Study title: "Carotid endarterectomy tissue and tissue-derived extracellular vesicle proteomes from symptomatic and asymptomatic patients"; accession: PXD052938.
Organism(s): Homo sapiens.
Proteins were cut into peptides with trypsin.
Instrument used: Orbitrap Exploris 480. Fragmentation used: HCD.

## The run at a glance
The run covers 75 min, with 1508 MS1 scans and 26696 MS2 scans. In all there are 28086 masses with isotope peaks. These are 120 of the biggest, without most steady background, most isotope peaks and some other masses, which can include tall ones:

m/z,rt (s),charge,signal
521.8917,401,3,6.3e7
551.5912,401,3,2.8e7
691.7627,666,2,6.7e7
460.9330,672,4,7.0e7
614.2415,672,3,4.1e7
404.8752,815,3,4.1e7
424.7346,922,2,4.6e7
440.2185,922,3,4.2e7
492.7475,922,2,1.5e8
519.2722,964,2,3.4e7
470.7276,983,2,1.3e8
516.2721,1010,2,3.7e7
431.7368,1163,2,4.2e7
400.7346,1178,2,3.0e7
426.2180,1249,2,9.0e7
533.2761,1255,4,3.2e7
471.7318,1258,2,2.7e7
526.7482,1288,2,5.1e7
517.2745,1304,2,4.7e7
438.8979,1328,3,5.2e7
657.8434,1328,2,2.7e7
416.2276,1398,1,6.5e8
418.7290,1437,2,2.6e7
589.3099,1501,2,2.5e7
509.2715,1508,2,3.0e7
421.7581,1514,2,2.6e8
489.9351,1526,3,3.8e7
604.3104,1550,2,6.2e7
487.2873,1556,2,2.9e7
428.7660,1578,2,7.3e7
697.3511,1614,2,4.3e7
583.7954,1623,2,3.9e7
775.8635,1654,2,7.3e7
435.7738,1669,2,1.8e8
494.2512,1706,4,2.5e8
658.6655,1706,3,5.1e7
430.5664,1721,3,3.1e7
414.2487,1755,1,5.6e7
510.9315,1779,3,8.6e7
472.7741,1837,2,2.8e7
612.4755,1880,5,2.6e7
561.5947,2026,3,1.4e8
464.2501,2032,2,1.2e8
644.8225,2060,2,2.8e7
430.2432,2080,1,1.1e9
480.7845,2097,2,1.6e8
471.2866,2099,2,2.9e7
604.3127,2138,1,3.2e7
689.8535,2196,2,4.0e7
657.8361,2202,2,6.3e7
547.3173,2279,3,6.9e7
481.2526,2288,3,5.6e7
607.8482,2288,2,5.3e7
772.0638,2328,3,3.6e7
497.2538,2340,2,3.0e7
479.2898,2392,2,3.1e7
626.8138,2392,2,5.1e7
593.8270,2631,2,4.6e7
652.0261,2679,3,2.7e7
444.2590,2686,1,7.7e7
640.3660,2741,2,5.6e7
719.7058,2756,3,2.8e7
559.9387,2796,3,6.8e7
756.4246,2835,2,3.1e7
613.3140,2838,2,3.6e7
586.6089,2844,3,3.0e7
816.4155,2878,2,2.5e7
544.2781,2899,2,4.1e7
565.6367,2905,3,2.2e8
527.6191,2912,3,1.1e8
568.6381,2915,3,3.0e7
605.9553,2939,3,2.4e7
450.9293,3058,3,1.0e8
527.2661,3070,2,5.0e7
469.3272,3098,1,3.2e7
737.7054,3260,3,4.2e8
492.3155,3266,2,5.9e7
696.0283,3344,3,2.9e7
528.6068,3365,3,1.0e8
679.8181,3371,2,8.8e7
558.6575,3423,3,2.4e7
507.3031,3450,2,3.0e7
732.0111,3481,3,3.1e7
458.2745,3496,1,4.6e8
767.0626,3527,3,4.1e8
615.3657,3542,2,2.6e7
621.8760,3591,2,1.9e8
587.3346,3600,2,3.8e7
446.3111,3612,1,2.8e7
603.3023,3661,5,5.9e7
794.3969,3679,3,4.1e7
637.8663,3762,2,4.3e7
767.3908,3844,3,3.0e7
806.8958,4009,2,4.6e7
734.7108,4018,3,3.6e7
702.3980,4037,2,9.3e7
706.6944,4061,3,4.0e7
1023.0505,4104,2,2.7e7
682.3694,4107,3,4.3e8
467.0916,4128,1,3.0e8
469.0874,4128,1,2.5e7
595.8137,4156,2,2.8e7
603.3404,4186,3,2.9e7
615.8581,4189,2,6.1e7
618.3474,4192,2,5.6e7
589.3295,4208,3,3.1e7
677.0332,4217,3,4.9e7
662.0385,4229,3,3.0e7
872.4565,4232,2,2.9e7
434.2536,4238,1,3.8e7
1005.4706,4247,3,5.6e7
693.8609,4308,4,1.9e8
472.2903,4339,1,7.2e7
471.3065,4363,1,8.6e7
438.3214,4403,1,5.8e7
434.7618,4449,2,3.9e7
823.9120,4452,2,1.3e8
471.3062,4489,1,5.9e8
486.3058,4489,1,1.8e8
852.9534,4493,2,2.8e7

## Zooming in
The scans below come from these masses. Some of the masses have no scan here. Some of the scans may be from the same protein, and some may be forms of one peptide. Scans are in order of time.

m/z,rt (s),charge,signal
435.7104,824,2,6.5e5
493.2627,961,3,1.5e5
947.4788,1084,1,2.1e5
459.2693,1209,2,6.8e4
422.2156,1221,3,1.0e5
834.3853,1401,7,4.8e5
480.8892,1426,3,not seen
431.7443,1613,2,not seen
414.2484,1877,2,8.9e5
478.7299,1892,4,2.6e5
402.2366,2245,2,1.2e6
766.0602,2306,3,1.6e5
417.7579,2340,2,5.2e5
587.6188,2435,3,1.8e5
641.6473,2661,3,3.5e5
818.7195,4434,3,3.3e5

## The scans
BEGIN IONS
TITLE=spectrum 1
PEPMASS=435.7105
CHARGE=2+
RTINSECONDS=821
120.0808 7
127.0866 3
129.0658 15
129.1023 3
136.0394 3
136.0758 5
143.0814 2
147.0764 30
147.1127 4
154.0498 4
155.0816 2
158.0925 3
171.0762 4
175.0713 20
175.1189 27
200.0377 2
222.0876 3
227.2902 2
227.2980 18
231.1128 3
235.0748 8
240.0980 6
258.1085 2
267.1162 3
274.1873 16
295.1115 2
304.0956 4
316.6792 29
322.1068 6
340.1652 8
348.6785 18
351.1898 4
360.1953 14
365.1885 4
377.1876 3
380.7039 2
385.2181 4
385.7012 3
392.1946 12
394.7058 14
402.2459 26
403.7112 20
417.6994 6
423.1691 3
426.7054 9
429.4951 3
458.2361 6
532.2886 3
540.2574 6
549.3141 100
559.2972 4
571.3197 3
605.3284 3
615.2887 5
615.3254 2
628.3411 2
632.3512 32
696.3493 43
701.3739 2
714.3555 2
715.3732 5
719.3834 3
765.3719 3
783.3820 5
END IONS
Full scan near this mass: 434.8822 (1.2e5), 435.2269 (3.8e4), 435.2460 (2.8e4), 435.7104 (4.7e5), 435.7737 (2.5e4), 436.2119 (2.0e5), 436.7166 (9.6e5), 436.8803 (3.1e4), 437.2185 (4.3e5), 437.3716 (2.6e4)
Fragment annotation:
175.1189	y1+
274.1873	y2+
402.2459	y3+
549.3141	y4+
696.3493	y5+
348.6785	y5++
783.3820	y6+
392.1946	y6++
175.0713	b2+
322.1068	b3+
158.0925	y1-NH3+
385.2181	y3-NH3+
532.2886	y4-NH3+
632.3512	y5-CH4SO+
316.6792	y5-CH4SO++
340.1652	y5-NH3++
719.3834	y6-CH4SO+
765.3719	y6-H2O+
360.1953	y6-CH4SO++
258.1085	b3-CH4SO+
304.0956	b3-H2O+
147.0764	a2+
403.7112	p-CH4SO++
426.7054	p-H2O++
235.0748	SM(ox) internal
267.1162	M(ox)F-CO internal
295.1115	M(ox)F internal
423.1691	M(ox)FQ internal
120.0808	immonium F
Potential peptides: {"SSM(ox)FQVR": "very high, 99%"}
Source protein: Platelet glycoprotein 4 (CD36, P16671)

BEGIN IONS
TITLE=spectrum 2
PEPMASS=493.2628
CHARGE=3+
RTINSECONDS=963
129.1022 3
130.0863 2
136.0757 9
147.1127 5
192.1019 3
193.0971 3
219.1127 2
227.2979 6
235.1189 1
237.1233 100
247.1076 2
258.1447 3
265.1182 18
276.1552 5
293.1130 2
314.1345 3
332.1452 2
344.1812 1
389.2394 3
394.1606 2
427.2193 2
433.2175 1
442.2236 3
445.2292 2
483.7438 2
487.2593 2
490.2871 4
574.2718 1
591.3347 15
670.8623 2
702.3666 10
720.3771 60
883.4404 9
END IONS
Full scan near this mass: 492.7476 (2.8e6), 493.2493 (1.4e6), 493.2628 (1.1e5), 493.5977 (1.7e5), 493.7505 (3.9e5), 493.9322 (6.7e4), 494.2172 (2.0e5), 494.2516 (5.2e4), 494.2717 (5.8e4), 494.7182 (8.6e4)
Fragment annotation:
147.1127	y1+
389.2394	y3+
670.8623	y12++
235.1189	b2+
129.1022	y1-H2O+
130.0863	y1-NH3+
487.2593	p-H2O+++
Potential peptides: {"HPGELRN(deam)GQVEIK": "low, 55%", "HPGELRN(deam)GQVIEK": "very low, 5%"}
Two adjacent residues could be the other way round.
Source protein: C4b-binding protein alpha chain (C4BPA, P04003), if the peptide is right

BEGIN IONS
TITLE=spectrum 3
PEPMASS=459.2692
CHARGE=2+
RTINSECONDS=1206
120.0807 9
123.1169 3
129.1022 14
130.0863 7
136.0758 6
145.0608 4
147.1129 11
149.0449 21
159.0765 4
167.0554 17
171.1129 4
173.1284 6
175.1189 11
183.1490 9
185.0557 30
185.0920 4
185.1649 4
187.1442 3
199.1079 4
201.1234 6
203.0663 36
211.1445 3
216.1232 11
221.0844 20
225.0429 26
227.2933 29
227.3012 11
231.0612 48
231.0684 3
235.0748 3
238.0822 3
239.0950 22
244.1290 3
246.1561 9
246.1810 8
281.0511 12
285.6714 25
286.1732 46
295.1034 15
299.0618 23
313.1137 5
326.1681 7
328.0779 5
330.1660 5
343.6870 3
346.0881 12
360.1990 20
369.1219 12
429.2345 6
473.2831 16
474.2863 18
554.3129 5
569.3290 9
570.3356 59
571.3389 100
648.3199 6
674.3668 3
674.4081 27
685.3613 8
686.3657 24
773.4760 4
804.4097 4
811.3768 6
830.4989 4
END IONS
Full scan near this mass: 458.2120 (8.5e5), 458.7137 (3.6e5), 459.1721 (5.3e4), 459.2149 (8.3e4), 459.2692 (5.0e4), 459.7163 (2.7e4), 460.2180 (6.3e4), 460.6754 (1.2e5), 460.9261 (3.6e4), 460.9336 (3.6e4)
Fragment annotation:
147.1129	y1+
246.1810	y2+
674.4081	y6+
773.4760	y7+
830.4989	y8+
145.0608	b2+
244.1290	b3+
129.1022	y1-H2O+
130.0863	y1-NH3+
Potential peptides: {"SGVTEVVVK": "moderate, 75%"}
Source protein: Clusterin (CLU, P10909), if the peptide is right

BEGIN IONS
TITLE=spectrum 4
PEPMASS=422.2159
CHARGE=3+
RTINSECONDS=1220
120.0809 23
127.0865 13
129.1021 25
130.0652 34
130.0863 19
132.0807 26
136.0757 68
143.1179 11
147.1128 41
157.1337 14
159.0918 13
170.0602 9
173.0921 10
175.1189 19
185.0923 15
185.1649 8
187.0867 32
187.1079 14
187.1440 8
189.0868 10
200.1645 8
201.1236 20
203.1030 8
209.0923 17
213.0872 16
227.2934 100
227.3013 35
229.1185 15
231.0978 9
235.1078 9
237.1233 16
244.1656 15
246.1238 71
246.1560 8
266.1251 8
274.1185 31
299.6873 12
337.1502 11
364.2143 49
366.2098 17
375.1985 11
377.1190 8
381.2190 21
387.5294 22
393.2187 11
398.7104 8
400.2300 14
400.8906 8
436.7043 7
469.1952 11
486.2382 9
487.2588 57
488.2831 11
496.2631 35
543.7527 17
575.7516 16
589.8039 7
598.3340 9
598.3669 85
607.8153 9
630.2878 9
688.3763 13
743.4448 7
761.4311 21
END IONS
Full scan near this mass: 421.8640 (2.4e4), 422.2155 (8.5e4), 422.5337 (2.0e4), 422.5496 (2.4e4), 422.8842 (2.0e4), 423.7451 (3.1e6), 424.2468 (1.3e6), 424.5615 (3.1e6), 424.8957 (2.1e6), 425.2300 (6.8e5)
Fragment annotation:
147.1128	y1+
598.3669	y5+
299.6873	y5++
761.4311	y6+
381.2190	y6++
496.2631	y8++
274.1185	b2+
129.1021	y1-H2O+
130.0863	y1-NH3+
487.2588	y8-H2O++
246.1238	a2+
136.0757	immonium Y
159.0918	immonium W
Potential peptides: {"SWETYPRPTK": "low, 60%"}
Source protein: C4b-binding protein alpha chain (C4BPA, P04003), if the peptide is right

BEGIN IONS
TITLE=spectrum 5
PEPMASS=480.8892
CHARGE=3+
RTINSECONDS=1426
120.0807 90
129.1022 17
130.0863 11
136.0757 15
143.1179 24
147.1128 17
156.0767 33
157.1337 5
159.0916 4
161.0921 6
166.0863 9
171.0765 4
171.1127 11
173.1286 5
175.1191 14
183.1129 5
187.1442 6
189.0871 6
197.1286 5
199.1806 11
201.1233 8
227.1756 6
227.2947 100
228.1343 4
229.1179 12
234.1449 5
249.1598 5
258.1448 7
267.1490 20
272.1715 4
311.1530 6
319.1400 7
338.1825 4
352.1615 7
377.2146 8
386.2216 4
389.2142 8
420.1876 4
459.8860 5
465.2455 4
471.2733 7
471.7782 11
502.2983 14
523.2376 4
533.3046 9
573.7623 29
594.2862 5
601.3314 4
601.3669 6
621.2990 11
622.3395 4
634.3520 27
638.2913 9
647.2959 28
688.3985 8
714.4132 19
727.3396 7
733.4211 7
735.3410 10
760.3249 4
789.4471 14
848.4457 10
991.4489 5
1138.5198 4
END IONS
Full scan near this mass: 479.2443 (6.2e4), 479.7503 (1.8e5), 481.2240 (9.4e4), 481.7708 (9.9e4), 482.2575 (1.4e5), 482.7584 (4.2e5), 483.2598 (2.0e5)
Fragment annotation:
156.0767	y1+
319.1400	y2+
420.1876	y3+
760.3249	y6+
523.2376	y8++
573.7623	y9++
647.2959	y10++
638.2913	y10-H2O++
267.1490	a2+
120.0807	immonium F
136.0757	immonium Y
Potential peptides: {"FFTREPQDTYH": "very high, 99%"}
Source protein: Clusterin (CLU, P10909)

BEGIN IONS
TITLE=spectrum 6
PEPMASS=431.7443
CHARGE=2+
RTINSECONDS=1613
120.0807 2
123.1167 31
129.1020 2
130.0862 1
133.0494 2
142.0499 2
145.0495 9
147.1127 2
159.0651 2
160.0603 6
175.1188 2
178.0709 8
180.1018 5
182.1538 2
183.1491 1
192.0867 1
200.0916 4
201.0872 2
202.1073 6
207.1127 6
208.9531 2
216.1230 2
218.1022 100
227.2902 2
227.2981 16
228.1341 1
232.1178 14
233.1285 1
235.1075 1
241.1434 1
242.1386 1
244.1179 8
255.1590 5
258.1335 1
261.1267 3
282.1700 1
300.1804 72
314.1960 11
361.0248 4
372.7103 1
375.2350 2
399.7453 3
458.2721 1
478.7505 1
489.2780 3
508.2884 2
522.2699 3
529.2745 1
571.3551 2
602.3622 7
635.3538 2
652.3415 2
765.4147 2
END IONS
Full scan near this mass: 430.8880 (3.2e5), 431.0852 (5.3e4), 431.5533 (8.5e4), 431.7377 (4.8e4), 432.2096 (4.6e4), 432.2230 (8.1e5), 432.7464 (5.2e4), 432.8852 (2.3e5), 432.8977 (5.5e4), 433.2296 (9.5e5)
Fragment annotation:
175.1188	y1+
489.2780	y5+
602.3622	y6+
261.1267	b2+
233.1285	a2+
399.7453	p-CH4SO++
Potential peptides: {"LM(ox)LSVAGR": "high, 90%"}
Source protein: Collagen alpha-1(XVI) chain (COL16A1, Q07092)

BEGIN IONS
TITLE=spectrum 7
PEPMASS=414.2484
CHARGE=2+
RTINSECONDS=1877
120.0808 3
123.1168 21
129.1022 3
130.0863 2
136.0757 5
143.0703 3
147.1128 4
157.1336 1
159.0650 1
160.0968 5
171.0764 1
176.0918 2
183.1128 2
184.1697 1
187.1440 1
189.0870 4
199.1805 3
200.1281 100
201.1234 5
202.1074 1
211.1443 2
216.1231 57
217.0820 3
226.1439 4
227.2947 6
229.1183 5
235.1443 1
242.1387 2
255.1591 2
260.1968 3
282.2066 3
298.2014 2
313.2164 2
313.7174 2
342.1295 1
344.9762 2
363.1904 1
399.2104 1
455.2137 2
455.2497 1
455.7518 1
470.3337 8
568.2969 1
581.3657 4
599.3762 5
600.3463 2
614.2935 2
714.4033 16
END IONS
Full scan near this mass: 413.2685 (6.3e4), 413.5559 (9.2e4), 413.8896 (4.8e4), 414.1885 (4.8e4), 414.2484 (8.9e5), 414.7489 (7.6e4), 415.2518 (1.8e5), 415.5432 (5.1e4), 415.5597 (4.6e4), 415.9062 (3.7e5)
Fragment annotation:
147.1128	y1+
260.1968	y2+
470.3337	y4+
599.3762	y5+
714.4033	y6+
229.1183	b2+
455.2137	b4+
568.2969	b5+
129.1022	y1-H2O+
130.0863	y1-NH3+
581.3657	y5-H2O+
201.1234	a2+
Potential peptides: {"LDEPLLK": "very high, 99%"}
Source protein: HLA class II histocompatibility antigen, DR alpha chain (HLA-DRA, P01903) (or a close relative)

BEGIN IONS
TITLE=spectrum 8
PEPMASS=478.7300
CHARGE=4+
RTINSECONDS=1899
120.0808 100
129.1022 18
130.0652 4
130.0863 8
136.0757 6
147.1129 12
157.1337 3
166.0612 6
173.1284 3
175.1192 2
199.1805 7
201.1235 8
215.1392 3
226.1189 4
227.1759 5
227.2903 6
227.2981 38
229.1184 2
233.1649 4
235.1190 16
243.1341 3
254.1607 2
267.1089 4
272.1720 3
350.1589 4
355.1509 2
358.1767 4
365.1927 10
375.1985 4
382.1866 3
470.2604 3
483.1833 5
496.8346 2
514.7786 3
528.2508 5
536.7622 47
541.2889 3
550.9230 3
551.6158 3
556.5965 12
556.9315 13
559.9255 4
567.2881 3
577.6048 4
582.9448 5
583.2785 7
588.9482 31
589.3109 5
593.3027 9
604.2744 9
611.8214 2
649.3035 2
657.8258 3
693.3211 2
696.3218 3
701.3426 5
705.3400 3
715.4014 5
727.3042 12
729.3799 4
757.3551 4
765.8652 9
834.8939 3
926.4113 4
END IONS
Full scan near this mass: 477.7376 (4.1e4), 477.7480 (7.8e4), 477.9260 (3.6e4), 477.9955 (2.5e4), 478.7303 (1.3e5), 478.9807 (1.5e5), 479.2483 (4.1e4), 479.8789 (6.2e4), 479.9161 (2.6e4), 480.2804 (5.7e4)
Fragment annotation:
147.1129	y1+
375.1985	y3+
536.7622	y8++
358.1767	y8+++
593.3027	y9++
657.8258	y10++
701.3426	y11++
765.8652	y12++
556.5965	y13+++
588.9482	y14+++
382.1866	b3+
727.3042	b6+
129.1022	y1-H2O+
130.0863	y1-NH3+
528.2508	y8-NH3++
757.3551	y12-NH3++
355.1509	b6-H2O++
696.3218	b11-NH3++
215.1392	EL-CO internal
235.1190	PH internal
243.1341	EL internal
254.1607	PR internal
267.1089	HE internal
483.1833	HESE internal
693.3211	PHESEL internal
120.0808	immonium F
556.9315	y13+++ iso1
Potential peptides: {"FPHESELPREWENNK": "very high, 99%"}
Source protein: Adipocyte enhancer-binding protein 1 (AEBP1, Q8IUX7)

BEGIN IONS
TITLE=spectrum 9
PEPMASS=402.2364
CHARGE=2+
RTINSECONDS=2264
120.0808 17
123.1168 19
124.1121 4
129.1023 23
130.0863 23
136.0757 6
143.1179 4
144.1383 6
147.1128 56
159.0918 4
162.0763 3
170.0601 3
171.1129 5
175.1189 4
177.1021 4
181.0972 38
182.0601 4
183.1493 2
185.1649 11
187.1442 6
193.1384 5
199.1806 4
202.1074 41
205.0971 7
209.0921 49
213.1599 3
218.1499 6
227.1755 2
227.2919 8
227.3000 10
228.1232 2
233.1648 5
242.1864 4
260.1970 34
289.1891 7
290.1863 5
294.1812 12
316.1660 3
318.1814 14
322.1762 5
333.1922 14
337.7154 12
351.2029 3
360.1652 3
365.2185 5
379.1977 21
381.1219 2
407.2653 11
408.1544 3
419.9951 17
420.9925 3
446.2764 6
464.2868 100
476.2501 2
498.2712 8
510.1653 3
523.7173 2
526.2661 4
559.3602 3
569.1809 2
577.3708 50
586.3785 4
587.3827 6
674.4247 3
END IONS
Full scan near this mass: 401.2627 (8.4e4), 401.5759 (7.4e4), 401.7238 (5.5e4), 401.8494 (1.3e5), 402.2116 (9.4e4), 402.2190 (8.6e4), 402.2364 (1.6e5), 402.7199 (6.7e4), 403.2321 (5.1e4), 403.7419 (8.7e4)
Fragment annotation:
147.1128	y1+
260.1970	y2+
407.2653	y3+
464.2868	y4+
577.3708	y5+
289.1891	y5++
674.4247	y6+
337.7154	y6++
129.1023	y1-H2O+
130.0863	y1-NH3+
242.1864	y2-H2O+
446.2764	y4-H2O+
209.0921	b2-H2O+
322.1762	b3-H2O+
379.1977	b4-H2O+
526.2661	b5-H2O+
143.1179	LG-CO internal
171.1129	LG internal
177.1021	GF-CO internal
205.0971	GF internal
318.1814	LGF internal
120.0808	immonium F
Potential peptides: {"EPLGFIK": "very high, 99%"}
Source protein: Synaptophysin-like protein 1 (SYPL1, Q16563) (or a close relative)

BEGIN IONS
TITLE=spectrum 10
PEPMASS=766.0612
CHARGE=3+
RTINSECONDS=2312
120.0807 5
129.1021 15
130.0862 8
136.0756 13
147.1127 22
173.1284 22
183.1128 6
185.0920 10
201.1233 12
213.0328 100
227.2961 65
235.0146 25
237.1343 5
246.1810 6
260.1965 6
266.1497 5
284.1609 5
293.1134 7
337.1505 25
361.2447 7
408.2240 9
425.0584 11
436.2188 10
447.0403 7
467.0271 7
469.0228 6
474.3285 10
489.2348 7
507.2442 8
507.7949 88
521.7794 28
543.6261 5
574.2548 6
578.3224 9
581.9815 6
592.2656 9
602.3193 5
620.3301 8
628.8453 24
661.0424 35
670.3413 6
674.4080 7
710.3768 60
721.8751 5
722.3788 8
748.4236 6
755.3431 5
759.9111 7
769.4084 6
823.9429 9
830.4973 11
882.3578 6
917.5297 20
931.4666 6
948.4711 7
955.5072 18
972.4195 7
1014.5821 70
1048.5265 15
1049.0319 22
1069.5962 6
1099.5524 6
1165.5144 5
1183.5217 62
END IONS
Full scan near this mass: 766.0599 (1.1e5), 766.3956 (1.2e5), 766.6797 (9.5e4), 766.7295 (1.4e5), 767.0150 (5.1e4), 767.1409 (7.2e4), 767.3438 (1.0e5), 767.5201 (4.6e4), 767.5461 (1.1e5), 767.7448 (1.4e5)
Fragment annotation: no assignments
Potential peptides: no confident match

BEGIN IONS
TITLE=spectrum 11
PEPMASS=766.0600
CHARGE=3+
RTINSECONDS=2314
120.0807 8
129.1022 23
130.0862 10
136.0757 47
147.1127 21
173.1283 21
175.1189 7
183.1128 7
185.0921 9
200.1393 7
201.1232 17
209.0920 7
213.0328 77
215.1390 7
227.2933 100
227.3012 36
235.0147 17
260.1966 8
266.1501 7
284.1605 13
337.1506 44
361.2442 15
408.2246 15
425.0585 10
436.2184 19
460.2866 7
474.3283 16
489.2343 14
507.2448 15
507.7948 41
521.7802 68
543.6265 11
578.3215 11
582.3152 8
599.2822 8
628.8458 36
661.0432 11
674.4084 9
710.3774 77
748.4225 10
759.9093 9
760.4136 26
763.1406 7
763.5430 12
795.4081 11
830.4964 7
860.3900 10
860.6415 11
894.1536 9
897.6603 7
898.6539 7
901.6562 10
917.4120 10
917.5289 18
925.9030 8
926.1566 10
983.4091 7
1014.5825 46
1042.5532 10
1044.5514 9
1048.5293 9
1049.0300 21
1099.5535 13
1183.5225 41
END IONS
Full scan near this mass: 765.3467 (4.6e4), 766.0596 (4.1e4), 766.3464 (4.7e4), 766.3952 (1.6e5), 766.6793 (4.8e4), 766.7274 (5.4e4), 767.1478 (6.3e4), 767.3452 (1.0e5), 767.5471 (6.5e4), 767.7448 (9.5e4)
Fragment annotation: no assignments
Potential peptides: unidentified

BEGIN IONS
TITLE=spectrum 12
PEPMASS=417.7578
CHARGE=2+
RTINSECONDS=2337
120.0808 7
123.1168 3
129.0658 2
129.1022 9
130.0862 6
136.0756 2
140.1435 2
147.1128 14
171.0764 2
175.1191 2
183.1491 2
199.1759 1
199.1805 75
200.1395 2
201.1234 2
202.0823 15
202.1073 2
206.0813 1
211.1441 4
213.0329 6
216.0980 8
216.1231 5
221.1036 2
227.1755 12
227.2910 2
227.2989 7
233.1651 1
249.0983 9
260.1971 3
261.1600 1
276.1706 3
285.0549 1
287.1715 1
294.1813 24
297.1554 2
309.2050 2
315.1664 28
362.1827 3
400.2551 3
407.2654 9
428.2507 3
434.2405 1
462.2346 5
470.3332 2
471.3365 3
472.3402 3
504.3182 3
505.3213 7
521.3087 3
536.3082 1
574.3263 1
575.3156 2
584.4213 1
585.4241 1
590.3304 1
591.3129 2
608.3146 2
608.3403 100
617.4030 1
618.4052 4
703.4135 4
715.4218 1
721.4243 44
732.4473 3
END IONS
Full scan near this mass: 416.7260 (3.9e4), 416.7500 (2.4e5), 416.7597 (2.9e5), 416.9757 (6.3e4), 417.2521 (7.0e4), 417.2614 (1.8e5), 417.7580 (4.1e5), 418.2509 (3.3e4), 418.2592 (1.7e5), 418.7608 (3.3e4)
Fragment annotation:
147.1128	y1+
294.1813	y2+
407.2654	y3+
521.3087	y4+
261.1600	y4++
608.3403	y5+
721.4243	y6+
227.1755	b2+
428.2507	b4+
129.1022	y1-H2O+
130.0862	y1-NH3+
276.1706	y2-H2O+
590.3304	y5-H2O+
591.3129	y5-NH3+
703.4135	y6-H2O+
199.1805	a2+
400.2551	a4+
201.1234	IS internal
202.0823	SN internal
297.1554	ISN-H2O internal
315.1664	ISN internal
462.2346	SNLF internal
120.0808	immonium F
Potential peptides: {"IISNLFK": "very high, 99%"}
Source protein: CD81 antigen (CD81, P60033)

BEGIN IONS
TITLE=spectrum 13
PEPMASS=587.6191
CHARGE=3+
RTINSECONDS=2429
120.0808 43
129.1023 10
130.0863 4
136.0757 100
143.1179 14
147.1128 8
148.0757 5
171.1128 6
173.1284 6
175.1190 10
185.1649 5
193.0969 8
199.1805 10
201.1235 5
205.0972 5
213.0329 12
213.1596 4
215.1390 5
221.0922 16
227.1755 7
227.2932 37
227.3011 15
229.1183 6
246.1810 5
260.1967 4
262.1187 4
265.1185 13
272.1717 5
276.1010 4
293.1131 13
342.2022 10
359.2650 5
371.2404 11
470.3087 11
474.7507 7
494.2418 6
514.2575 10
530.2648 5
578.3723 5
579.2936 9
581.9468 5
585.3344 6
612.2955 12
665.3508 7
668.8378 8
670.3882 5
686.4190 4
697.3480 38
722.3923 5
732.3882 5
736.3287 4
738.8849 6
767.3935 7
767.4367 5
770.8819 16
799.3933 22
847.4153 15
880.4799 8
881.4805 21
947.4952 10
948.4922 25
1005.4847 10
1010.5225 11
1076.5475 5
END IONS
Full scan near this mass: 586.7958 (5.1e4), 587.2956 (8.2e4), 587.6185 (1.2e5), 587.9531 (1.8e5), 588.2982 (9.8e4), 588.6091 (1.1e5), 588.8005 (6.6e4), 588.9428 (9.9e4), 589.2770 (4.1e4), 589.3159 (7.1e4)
Fragment annotation:
175.1190	y1+
371.2404	y3+
470.3087	y4+
585.3344	y5+
722.3923	y6+
948.4922	y8+
474.7507	y8++
1076.5475	y9+
612.2955	y10++
668.8378	y11++
697.3480	y12++
770.8819	y13++
514.2575	y13+++
799.3933	y14++
221.0922	b2+
530.2648	y9-NH3++
665.3508	y12-CH4SO++
738.8849	y13-CH4SO++
767.3935	y14-CH4SO++
193.0969	a2+
581.9468	p-NH3+++
143.1179	GL-CO internal
171.1128	GL internal
205.0972	GF internal
262.1187	GFG internal
276.1010	M(ox)Q internal
120.0808	immonium F
136.0757	immonium Y
Potential peptides: {"YGFGLM(ox)QPEHDVPVR": "very high, 99%"}
Source protein: Prostacyclin synthase (PTGIS, Q16647)

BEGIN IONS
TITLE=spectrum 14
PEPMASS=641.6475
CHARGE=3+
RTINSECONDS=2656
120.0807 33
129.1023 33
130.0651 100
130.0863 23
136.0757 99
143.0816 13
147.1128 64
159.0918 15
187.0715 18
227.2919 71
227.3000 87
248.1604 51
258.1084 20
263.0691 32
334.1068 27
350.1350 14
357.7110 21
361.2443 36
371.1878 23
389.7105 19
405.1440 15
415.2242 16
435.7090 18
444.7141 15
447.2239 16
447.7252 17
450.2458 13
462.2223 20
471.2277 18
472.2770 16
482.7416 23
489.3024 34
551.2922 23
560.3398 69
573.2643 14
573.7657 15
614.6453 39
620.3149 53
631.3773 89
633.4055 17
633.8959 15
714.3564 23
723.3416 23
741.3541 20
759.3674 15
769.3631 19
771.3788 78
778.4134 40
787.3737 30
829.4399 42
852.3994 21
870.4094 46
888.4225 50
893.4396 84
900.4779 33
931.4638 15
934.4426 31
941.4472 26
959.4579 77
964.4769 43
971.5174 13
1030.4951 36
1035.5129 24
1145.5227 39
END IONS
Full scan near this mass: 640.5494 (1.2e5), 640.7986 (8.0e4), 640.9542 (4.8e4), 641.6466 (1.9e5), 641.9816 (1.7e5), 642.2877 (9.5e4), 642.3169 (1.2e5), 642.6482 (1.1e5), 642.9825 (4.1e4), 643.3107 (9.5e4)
Fragment annotation:
147.1128	y1+
248.1604	y2+
361.2443	y3+
489.3024	y4+
560.3398	y5+
631.3773	y6+
778.4134	y7+
389.7105	y7++
893.4396	y8+
447.2239	y8++
964.4769	y9+
482.7416	y9++
1035.5129	y10+
787.3737	b6+
888.4225	b7+
444.7141	b7++
959.4579	b8+
1030.4951	b9+
1145.5227	b10+
573.2643	b10++
129.1023	y1-H2O+
130.0863	y1-NH3+
472.2770	y4-NH3+
357.7110	y7-CH4SO++
829.4399	y8-CH4SO+
415.2242	y8-CH4SO++
900.4779	y9-CH4SO+
971.5174	y10-CH4SO+
769.3631	b6-H2O+
870.4094	b7-H2O+
435.7090	b7-H2O++
941.4472	b8-H2O+
471.2277	b8-H2O++
931.4638	a8+
620.3149	p-CH4SO+++
143.0816	AA internal
187.0715	AD internal
258.1084	AAD internal
263.0691	DM(ox) internal
334.1068	ADM(ox) internal
405.1440	AADM(ox) internal
159.0918	immonium W
447.7252	y8++ iso1
573.7657	b10++ iso1
Potential peptides: {"EDLRSWTAADM(ox)AAQITK": "very high, 99%"}
Source protein: HLA class I histocompatibility antigen, A alpha chain (HLA-A, P04439) (or a close relative)

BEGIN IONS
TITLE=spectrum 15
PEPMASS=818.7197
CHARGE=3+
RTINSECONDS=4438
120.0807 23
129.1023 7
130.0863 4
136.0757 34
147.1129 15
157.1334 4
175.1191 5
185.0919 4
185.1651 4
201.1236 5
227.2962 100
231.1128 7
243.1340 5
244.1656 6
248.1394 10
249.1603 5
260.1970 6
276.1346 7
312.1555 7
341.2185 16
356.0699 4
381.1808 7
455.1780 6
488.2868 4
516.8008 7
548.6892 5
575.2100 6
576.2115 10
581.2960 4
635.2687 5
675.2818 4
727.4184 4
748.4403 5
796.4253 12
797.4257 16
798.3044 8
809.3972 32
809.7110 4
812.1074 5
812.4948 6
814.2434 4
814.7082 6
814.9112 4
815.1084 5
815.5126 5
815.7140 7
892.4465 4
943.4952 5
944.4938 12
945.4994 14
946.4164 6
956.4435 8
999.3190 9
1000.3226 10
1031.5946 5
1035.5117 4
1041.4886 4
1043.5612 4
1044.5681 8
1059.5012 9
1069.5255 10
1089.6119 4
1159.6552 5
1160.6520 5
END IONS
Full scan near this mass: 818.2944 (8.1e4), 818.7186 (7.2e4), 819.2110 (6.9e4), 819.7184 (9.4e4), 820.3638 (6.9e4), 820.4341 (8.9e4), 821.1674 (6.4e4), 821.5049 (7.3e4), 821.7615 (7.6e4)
Fragment annotation:
147.1129	y1+
381.1808	y3+
581.2960	y5+
956.4435	y8+
1069.5255	y9+
635.2687	b5+
946.4164	b8+
1059.5012	b9+
129.1023	y1-H2O+
130.0863	y1-NH3+
892.4465	y8-CH4SO+
455.1780	b4-NH3+
1041.4886	b9-H2O+
312.1555	PVD internal
136.0757	immonium Y
Potential peptides: {"QVEDYPVDLYYLM(ox)DLSLSM(ox)K": "high, 90%"}
Source protein: Integrin beta-5 (ITGB5, P18084)

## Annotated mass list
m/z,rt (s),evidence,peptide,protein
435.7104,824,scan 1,SSM(ox)FQVR,CD36
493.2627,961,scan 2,HPGELRN(deam)GQVEIK (uncertain),"C4BPA, if the peptide is right"
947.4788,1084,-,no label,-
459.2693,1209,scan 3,SGVTEVVVK (uncertain),"CLU, if the peptide is right"
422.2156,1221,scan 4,SWETYPRPTK (uncertain),"C4BPA, if the peptide is right"
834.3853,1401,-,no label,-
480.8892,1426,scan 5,FFTREPQDTYH,CLU
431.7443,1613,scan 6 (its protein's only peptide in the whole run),LM(ox)LSVAGR,COL16A1 (rests on one peptide)
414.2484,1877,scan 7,LDEPLLK,HLA-DRA (or a close relative)
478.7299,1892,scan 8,FPHESELPREWENNK,AEBP1
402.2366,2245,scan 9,EPLGFIK,SYPL1 (or a close relative)
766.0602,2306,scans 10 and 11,no label,-
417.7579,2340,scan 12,IISNLFK,CD81
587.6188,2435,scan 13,YGFGLM(ox)QPEHDVPVR,PTGIS
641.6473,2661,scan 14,EDLRSWTAADM(ox)AAQITK,HLA-A (or a close relative)
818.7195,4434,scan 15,QVEDYPVDLYYLM(ox)DLSLSM(ox)K,ITGB5